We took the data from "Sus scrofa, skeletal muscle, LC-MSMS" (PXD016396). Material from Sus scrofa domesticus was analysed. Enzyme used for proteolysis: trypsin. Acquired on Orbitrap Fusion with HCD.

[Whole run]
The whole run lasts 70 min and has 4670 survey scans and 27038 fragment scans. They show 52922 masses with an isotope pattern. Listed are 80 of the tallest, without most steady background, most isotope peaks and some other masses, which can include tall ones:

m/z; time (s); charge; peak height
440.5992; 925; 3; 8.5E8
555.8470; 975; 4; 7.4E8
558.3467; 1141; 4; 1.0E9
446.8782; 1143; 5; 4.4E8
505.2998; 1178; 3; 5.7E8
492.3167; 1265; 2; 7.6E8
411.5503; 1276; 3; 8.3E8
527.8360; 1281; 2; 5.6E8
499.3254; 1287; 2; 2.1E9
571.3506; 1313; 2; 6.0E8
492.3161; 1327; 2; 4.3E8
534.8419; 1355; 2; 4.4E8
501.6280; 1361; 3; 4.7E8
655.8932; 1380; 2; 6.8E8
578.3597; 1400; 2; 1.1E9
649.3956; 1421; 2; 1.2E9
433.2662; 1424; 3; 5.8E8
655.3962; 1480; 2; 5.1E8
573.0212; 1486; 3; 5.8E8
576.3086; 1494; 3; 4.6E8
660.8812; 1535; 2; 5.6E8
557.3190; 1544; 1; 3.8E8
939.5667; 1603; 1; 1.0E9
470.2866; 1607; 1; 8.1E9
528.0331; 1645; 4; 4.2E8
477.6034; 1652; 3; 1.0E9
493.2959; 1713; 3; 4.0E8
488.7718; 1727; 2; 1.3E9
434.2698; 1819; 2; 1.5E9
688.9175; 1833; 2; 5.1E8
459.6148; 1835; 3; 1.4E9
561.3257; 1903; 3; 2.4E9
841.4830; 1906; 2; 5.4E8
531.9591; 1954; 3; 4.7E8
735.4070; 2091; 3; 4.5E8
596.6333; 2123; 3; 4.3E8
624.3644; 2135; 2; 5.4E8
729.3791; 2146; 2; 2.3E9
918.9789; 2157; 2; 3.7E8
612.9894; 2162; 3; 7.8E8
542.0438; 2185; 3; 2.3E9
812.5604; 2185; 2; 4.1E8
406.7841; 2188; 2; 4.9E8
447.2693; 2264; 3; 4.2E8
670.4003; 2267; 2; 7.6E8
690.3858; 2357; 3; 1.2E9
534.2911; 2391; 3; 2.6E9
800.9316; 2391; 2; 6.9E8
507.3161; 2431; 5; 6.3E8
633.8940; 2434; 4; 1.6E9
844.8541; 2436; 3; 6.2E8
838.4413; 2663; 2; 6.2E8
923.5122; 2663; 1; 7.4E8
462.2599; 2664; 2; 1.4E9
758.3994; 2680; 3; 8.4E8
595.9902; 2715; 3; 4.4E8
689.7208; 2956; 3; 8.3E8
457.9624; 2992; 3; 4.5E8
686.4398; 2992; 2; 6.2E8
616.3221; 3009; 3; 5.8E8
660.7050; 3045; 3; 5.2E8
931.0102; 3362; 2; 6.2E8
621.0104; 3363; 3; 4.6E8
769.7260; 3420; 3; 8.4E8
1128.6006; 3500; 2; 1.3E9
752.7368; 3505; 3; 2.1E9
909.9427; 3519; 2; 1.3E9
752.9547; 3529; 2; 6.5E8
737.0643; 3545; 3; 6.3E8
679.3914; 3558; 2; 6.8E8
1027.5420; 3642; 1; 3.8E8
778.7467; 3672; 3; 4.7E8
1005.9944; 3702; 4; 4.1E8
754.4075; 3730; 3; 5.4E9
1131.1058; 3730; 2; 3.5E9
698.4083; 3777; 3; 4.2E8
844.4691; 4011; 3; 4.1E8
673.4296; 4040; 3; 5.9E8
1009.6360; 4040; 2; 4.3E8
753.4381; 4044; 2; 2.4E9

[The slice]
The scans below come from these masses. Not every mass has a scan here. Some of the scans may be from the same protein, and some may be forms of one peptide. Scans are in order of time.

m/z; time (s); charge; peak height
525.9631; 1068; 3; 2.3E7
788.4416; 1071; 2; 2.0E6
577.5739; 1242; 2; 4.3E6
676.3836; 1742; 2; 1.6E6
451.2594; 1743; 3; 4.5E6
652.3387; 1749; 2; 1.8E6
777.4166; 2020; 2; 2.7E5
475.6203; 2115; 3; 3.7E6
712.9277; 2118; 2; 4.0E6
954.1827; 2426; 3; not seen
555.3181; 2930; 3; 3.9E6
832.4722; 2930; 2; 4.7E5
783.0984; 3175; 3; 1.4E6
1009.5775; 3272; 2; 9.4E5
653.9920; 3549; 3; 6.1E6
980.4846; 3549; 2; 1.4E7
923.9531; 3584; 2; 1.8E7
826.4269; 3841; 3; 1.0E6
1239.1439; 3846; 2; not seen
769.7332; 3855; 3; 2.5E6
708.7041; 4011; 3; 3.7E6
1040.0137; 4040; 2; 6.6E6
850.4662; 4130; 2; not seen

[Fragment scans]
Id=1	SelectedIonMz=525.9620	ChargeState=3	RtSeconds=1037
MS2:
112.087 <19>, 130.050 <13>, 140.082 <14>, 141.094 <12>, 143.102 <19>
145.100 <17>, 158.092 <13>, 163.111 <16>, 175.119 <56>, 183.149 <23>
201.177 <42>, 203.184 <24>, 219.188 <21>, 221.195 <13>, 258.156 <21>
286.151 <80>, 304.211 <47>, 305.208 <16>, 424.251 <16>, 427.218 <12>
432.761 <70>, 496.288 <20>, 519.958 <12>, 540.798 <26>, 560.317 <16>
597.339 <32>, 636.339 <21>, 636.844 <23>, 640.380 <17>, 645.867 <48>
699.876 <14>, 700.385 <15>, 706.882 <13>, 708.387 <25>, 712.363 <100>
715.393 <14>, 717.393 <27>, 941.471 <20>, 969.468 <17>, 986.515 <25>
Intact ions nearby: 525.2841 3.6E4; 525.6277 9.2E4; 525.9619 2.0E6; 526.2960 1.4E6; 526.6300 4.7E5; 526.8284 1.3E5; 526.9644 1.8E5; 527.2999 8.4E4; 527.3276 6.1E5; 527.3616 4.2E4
Peptide call: (ac)-SRPLTDQEK(itraq8)R
Probability correct: 0.99
From: Alpha-1,4 glucan phosphorylase (A0A8D1BTD3)
Peak assignments: imm. R-NH3 (112.087) | b1 (130.050) | y1-NH3 (158.092) | y1 (175.119) | a2 (258.156) | b2 (286.151) | y2++ (304.211) | y4-NH3++ (424.251) | internal-PLTD (427.218) | y4++ (432.761) | b4 (496.288) | p-H2O+++ (519.958) | y6++ (540.798) | b5 (597.339) | y8++ (645.867) | b6 (712.363) | y9-NH3++ (715.393) | a8 (941.471) | b8 (969.468)

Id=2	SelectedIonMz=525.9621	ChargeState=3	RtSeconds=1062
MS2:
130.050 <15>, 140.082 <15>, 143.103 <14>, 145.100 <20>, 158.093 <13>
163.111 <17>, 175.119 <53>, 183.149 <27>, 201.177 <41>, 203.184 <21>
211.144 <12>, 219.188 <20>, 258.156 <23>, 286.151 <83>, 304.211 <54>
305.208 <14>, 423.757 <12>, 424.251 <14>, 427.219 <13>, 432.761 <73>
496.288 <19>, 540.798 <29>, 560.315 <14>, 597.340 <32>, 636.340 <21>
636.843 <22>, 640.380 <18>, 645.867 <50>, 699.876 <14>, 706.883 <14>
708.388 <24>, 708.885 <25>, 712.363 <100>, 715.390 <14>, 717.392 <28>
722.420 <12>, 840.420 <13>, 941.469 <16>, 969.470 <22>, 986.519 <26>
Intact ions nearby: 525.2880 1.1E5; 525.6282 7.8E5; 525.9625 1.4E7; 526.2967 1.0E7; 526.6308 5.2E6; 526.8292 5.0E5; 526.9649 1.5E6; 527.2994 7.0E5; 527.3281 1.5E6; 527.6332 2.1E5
Same precursor as scan 1 and at about the same time. Recurring here: scan 1's b5, b6, b8, y1, y2++, y4++, y6++ and y8++.
Peptide call: (ac)-SRPLTDQEK(itraq8)R
Probability correct: 0.99
From: Alpha-1,4 glucan phosphorylase (A0A8D1BTD3)
Peak assignments: b1 (130.050) | y1-NH3 (158.093) | y1 (175.119) | internal-PL-CO (183.149) | internal-PL (211.144) | a2 (258.156) | b2 (286.151) | y2++ (304.211) | y4-H2O++ (423.757) | y4-NH3++ (424.251) | internal-PLTD (427.219) | y4++ (432.761) | b4 (496.288) | y6++ (540.798) | b5 (597.340) | y8++ (645.867) | b6 (712.363) | b7 (840.420) | a8 (941.469) | b8 (969.470)

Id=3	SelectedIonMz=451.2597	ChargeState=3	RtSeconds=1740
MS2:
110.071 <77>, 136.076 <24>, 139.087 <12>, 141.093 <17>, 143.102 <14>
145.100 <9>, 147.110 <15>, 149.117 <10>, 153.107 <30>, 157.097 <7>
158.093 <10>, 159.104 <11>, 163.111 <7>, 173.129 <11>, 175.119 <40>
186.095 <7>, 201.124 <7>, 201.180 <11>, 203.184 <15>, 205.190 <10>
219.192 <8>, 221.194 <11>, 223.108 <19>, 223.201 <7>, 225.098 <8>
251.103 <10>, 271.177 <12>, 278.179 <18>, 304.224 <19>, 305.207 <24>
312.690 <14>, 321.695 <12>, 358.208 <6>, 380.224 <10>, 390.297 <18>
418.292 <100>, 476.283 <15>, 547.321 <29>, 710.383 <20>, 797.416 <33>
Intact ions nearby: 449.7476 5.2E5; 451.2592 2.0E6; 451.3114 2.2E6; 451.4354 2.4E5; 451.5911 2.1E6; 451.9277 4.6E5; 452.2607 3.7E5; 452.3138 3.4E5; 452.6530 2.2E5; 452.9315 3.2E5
Peptide call: (itraq8)-LHSYATSIR
Probability correct: 0.99
From: Isocitric dehydrogenase subunit gamma (A0A8D0V275)
Peak assignments: imm. H (110.071) | imm. Y (136.076) | y1-NH3 (158.093) | internal-SI-CO (173.129) | y1 (175.119) | internal-SI (201.124) | internal-SY-CO (223.108) | internal-HS (225.098) | internal-SY (251.103) | y2-NH3 (271.177) | b2++ (278.179) | b3-H2O++ (312.690) | b3++ (321.695) | y3-NH3 (358.208) | y4 (476.283) | y5 (547.321) | y6 (710.383) | y7 (797.416)

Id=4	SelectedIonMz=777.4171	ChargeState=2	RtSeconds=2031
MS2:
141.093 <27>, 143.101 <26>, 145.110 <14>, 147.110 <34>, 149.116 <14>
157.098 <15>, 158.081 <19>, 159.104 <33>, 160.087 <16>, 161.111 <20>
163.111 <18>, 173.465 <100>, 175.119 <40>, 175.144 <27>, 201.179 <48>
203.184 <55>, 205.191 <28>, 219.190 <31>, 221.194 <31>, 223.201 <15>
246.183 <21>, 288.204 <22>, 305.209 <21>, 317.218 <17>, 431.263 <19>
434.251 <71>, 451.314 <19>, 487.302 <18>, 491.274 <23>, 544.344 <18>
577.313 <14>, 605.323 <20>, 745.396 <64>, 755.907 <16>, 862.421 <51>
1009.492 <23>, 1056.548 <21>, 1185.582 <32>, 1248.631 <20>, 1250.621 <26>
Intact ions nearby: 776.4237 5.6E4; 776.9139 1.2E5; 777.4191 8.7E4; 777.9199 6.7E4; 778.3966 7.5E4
Peptide call: unidentified

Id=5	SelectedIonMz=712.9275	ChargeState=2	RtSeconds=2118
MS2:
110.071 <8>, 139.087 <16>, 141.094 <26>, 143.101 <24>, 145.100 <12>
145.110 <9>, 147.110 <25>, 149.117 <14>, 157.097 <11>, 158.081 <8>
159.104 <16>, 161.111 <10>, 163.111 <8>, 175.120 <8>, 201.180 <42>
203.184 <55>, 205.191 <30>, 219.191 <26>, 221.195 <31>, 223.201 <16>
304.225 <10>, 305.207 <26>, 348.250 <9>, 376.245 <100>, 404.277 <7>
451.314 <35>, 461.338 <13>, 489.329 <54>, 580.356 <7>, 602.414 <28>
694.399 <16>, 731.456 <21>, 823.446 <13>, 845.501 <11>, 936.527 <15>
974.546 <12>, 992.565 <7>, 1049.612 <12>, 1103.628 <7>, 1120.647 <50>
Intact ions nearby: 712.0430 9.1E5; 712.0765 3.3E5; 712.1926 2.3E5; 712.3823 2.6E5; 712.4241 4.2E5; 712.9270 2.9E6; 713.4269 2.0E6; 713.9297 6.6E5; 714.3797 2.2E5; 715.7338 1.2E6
Peptide call: (itraq8)-ALLENEK(itraq8)
Probability correct: 0.99
From: Moesin (MSN, P26042)
Peak assignments: a1 (348.250) | b1 (376.245) | y1 (451.314) | a2 (461.338) | b2 (489.329) | y2 (580.356) | b3 (602.414) | y3 (694.399) | b4 (731.456) | y4 (823.446) | b5 (845.501) | y5 (936.527) | b6 (974.546) | y6 (1049.612)

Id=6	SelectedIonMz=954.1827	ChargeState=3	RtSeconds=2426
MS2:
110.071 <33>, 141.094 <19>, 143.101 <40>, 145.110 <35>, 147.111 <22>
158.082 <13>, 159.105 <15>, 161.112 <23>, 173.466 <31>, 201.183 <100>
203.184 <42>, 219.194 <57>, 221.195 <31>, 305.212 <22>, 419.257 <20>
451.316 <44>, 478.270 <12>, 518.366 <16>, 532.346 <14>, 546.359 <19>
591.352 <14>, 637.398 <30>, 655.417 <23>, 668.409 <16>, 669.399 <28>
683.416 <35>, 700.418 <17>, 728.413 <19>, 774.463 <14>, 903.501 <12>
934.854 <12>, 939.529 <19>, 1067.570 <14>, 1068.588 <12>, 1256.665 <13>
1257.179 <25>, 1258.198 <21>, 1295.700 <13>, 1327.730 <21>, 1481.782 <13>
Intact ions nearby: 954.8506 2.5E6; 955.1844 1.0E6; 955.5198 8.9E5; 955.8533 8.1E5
Peptide call: not identified

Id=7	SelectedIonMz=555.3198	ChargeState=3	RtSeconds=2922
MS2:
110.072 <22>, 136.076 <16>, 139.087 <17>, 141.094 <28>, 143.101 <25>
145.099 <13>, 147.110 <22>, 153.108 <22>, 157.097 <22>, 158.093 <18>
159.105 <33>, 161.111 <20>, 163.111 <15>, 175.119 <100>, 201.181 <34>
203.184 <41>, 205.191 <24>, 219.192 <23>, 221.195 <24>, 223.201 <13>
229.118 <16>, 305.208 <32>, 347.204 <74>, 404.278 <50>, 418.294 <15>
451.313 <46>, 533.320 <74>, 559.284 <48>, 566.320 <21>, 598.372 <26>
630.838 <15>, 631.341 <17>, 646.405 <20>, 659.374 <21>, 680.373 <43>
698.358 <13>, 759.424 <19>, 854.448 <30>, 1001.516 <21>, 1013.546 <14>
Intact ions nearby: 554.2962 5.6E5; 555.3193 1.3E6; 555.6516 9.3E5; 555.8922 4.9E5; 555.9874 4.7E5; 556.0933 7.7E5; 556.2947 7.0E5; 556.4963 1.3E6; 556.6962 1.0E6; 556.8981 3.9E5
Peptide call: (itraq8)-VEIFGVRPDTAR
Probability correct: 0.99
From: 1-phosphatidylinositol 4,5-bisphosphate phosphodiesterase delta-4 (PLCD4, Q8SPR7)
Peak assignments: internal-GV (157.097) | y1-NH3 (158.093) | y1 (175.119) | y3 (347.204) | b1 (404.278) | b2 (533.320) | y5 (559.284) | y10++ (566.320) | y11++ (630.838) | y11++ iso1 (631.341) | b3 (646.405) | b9++ (659.374) | y6-NH3 (698.358) | y8-NH3 (854.448) | y9-NH3 (1001.516)

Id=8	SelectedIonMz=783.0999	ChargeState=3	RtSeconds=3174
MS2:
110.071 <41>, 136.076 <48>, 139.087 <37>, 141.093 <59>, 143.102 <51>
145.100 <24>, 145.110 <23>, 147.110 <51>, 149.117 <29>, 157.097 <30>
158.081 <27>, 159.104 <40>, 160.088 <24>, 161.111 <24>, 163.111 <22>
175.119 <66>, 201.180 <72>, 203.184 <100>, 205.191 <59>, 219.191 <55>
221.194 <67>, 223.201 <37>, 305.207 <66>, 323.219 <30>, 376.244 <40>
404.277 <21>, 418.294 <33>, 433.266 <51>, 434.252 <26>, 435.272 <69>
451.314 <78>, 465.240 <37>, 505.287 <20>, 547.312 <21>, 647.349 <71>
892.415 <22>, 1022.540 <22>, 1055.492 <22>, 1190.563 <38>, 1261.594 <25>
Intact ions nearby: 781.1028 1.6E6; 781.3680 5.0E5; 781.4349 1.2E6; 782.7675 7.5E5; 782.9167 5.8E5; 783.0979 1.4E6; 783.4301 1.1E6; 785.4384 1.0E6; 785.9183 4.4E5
Peptide call: (itraq8)-QNAGC(cam)GYVLK(itraq8)PDFLR isolated at M+1
Probability correct: 0.99
From: 1-phosphatidylinositol 4,5-bisphosphate phosphodiesterase delta-4 (PLCD4, Q8SPR7)
Peak assignments: imm. Y (136.076) | y1 (175.119) | b1 (433.266) | y3 (435.272) | b2 (547.312) | y5 (647.349) | b6 (892.415) | b7 (1055.492)

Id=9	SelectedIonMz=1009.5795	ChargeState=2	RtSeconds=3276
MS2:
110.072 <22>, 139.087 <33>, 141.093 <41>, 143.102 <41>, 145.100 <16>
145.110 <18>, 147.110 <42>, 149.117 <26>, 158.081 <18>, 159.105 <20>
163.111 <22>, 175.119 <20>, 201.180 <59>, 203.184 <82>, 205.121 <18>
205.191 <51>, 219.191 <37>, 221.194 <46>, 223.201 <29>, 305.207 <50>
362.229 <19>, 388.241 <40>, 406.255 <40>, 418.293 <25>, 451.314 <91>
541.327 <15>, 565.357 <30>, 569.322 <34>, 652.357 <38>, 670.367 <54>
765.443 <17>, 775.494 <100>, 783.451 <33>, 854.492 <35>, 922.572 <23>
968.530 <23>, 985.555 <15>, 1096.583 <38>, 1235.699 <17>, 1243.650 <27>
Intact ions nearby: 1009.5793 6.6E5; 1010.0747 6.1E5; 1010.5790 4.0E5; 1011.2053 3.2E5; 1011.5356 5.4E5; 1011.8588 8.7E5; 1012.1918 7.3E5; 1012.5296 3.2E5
Peptide call: (itraq8)-TYTIANQFPLNK(itraq8)
Probability correct: 0.99
From: Phenylalanine--tRNA ligase beta subunit (FARSB, A0A8D0RCC4)
Peak assignments: b1 (406.255) | y1 (451.314) | a2 (541.327) | y2 (565.357) | b2 (569.322) | b3-H2O (652.357) | b3 (670.367) | b4-H2O (765.443) | y4 (775.494) | b4 (783.451) | b5 (854.492) | y5 (922.572) | b6 (968.530) | b7 (1096.583) | y8 (1235.699) | b8 (1243.650)

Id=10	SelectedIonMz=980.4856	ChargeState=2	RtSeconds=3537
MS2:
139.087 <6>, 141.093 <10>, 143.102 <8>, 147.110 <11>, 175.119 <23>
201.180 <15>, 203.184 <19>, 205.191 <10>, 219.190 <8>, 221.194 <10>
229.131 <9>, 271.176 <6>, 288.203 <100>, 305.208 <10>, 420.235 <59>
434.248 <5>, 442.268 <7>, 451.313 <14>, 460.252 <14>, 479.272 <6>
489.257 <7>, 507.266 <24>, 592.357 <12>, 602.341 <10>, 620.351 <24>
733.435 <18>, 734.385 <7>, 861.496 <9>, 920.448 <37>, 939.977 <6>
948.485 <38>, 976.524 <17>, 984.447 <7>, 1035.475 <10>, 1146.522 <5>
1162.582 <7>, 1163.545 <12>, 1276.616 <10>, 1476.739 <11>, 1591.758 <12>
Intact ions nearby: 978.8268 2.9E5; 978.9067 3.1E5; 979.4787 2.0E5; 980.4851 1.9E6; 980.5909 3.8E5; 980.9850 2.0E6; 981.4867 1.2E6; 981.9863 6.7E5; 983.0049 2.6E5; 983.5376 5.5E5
Peptide call: (itraq8)-DSLLQDGEFTM(ox)DLR
Probability correct: 0.99
From: Profilin (PFN1, F1RFY1)
Peak assignments: y1 (175.119) | y2-NH3 (271.176) | y2 (288.203) | b1 (420.235) | a2 (479.272) | b2-H2O (489.257) | b2 (507.266) | a3 (592.357) | b3-H2O (602.341) | b3 (620.351) | b4 (733.435) | y6-CH4SO (734.385) | b5 (861.496) | y8-CH4SO (920.448) | p-CH4SO++ (948.485) | b6 (976.524) | y8 (984.447) | y9-CH4SO (1035.475) | b8 (1162.582) | y11-CH4SO (1276.616)

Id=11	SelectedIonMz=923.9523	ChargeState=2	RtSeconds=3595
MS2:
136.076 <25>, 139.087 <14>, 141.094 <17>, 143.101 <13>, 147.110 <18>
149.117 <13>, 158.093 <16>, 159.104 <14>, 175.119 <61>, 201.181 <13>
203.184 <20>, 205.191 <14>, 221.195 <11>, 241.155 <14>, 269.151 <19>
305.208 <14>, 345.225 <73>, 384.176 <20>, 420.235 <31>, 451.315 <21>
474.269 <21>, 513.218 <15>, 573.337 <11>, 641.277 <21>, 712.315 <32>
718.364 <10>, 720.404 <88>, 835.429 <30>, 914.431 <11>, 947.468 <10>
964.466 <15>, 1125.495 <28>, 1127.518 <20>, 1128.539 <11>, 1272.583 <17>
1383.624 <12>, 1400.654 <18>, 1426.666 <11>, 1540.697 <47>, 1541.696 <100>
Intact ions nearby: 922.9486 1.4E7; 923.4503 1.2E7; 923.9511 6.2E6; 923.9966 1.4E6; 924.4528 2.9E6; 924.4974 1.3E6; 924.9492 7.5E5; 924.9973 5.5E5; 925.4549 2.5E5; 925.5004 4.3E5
Peptide call: (itraq8)-EQGTYEDFVEGLR
Probability correct: 0.99
From: Myosin light chain 4 (MYL4, F1RRT2)
Peak assignments: imm. Y (136.076) | y1-NH3 (158.093) | y1 (175.119) | y3 (345.225) | y4 (474.269) | y5 (573.337) | y6 (720.404) | y7 (835.429) | y8 (964.466) | b7 (1127.518) | b11-H2O (1541.696)

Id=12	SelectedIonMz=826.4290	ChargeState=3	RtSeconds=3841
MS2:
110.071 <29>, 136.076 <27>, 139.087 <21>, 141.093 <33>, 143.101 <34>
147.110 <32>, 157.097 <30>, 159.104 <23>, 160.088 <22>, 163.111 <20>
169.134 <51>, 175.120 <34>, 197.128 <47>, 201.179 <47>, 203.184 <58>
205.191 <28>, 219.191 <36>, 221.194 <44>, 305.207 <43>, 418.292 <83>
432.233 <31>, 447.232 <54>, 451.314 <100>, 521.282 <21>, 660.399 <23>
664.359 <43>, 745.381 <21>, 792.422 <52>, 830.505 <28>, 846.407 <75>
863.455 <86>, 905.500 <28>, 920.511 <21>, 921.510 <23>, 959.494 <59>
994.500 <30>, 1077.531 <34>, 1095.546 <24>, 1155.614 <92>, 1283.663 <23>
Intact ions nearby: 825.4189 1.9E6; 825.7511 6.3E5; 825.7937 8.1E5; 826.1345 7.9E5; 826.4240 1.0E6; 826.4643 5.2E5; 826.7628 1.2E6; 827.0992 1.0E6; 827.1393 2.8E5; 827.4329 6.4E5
Peptide call: (itraq8)-IMDQAMTVGAPVIGLNDSGGAR
Probability correct: 0.99
From: Propionyl-CoA carboxylase beta chain, mitochondrial (PCCB, P79384)
Peak assignments: internal-VG (157.097) | internal-PV-CO (169.134) | y1 (175.120) | internal-PV (197.128) | b1 (418.292) | y5 (447.232) | b3 (664.359) | b4 (792.422) | y9 (846.407) | b5 (863.455) | y10 (959.494) | b6 (994.500) | b7-H2O (1077.531) | b7 (1095.546) | y12 (1155.614) | y14 (1283.663)

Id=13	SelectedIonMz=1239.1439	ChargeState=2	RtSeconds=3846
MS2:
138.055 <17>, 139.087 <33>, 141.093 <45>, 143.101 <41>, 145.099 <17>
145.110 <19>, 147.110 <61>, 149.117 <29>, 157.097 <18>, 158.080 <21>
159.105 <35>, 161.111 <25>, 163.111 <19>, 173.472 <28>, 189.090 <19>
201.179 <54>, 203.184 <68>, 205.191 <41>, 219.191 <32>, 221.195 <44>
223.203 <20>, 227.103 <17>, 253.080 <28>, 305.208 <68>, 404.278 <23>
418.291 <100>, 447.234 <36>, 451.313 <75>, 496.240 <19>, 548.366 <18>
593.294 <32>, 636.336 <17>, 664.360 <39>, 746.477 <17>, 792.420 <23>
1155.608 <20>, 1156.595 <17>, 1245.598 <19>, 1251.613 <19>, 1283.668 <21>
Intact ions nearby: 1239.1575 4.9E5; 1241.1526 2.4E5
The same neutral mass as scan 12, in a different charge state and at about the same time. The peaks in common include that scan's b1, b3, b4, y5, y12 and y14.
Peptide call: (itraq8)-IMDQAMTVGAPVIGLNDSGGAR
Probability correct: 0.90
From: Propionyl-CoA carboxylase beta chain, mitochondrial (PCCB, P79384)
Peak assignments: b1 (418.291) | y5 (447.234) | b3 (664.360) | b4 (792.420) | y12 (1155.608) | b9 (1251.613) | y14 (1283.668)

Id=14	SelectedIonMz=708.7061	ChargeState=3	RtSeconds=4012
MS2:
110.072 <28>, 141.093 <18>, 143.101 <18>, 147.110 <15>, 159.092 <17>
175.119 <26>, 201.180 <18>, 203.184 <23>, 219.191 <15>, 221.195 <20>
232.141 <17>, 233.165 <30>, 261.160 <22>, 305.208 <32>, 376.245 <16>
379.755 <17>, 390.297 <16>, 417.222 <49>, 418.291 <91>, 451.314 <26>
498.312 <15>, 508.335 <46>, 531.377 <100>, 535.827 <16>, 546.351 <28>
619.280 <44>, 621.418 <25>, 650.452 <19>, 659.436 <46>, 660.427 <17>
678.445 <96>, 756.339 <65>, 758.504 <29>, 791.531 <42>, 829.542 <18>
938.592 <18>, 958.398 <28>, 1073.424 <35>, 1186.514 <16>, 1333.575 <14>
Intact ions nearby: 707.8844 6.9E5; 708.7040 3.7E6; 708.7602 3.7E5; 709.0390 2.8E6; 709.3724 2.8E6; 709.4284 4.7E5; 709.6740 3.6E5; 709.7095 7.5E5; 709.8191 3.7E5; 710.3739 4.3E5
Peptide call: (itraq8)-ILFIFIDSDHSDNQR
Probability correct: 0.99
From: Protein disulfide-isomerase (P4HB, A0A8D1DZH8)
Peak assignments: imm. H (110.072) | y1 (175.119) | internal-LF-CO (233.165) | internal-LF (261.160) | a1 (390.297) | y3 (417.222) | b1 (418.291) | b2 (531.377) | y5 (619.280) | a3 (650.452) | b3 (678.445) | y6 (756.339) | b4 (791.531) | b5 (938.592) | y8 (958.398) | y9 (1073.424) | y10 (1186.514) | y11 (1333.575)
Likely co-fragmented peptide: (itraq8)-AIGIVATTGVSTEIGK(itraq8), 3+, precursor 709.09. Ions: b3 (546.351) | b4 (659.436) | b5 (758.504) | b6 (829.542)

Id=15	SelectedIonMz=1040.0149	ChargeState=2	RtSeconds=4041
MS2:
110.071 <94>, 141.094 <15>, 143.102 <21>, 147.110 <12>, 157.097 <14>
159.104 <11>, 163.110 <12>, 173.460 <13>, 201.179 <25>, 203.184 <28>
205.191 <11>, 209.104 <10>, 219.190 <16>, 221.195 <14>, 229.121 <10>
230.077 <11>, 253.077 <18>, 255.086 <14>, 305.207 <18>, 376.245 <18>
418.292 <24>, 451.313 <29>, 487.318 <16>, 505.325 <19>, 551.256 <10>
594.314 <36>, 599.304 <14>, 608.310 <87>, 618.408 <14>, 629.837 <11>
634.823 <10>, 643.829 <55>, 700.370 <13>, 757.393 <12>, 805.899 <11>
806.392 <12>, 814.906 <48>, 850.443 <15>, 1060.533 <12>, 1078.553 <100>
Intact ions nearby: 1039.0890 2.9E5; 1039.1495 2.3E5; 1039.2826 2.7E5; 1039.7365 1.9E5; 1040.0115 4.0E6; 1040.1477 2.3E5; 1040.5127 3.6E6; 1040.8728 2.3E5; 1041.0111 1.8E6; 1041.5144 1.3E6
Peptide call: not identified

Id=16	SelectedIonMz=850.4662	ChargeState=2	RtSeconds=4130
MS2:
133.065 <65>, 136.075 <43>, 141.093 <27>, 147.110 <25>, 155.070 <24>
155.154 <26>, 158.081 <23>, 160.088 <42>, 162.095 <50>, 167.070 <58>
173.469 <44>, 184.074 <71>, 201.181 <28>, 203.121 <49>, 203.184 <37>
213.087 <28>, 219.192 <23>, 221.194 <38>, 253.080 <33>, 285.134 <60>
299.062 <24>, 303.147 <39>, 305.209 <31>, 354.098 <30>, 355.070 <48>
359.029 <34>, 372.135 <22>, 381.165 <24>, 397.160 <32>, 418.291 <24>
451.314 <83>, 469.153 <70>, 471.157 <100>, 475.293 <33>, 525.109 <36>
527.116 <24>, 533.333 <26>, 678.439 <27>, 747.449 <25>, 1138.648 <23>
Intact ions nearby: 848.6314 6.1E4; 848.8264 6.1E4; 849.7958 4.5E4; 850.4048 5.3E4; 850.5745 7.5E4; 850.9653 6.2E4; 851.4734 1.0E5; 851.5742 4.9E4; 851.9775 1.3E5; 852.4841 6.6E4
Peptide call: no peptide assigned

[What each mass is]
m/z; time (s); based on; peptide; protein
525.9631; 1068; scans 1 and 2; (ac)-SRPLTDQEK(itraq8)R; Alpha-1,4 glucan phosphorylase (A0A8D1BTD3)
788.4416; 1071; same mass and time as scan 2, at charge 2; (ac)-SRPLTDQEK(itraq8)R; Alpha-1,4 glucan phosphorylase (A0A8D1BTD3)
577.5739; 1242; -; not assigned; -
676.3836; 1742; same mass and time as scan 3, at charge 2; (itraq8)-LHSYATSIR; Isocitric dehydrogenase subunit gamma (A0A8D0V275)
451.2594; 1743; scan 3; (itraq8)-LHSYATSIR; Isocitric dehydrogenase subunit gamma (A0A8D0V275)
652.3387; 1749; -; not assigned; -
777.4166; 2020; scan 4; not assigned; -
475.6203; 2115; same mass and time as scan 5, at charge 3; (itraq8)-ALLENEK(itraq8); MSN
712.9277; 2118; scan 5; (itraq8)-ALLENEK(itraq8); MSN
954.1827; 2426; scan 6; not assigned; -
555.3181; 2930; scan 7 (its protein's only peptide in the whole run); (itraq8)-VEIFGVRPDTAR; PLCD4 (rests on one peptide)
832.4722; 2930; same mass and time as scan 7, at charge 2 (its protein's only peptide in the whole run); (itraq8)-VEIFGVRPDTAR; PLCD4 (rests on one peptide)
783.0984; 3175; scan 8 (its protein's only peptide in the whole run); (itraq8)-QNAGC(cam)GYVLK(itraq8)PDFLR isolated at M+1; PLCD4 (rests on one peptide)
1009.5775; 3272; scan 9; (itraq8)-TYTIANQFPLNK(itraq8); FARSB
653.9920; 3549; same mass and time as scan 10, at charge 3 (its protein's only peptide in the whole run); (itraq8)-DSLLQDGEFTM(ox)DLR; PFN1 (rests on one peptide)
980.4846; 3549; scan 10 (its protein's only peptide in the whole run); (itraq8)-DSLLQDGEFTM(ox)DLR; PFN1 (rests on one peptide)
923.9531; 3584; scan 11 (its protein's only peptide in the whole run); (itraq8)-EQGTYEDFVEGLR; MYL4 (rests on one peptide)
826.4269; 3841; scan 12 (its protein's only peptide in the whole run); (itraq8)-IMDQAMTVGAPVIGLNDSGGAR; PCCB (rests on one peptide)
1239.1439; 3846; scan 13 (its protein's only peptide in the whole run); (itraq8)-IMDQAMTVGAPVIGLNDSGGAR; PCCB (rests on one peptide)
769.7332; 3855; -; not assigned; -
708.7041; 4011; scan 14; (itraq8)-ILFIFIDSDHSDNQR; P4HB
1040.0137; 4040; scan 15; not assigned; -
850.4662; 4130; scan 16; not assigned; -

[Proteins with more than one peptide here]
- Scans 7 and 8: 2 peptides of 1-phosphatidylinositol 4,5-bisphosphate phosphodiesterase delta-4 (PLCD4, Q8SPR7). These scans cover residues 605-619 and 667-678 of its 772 residues.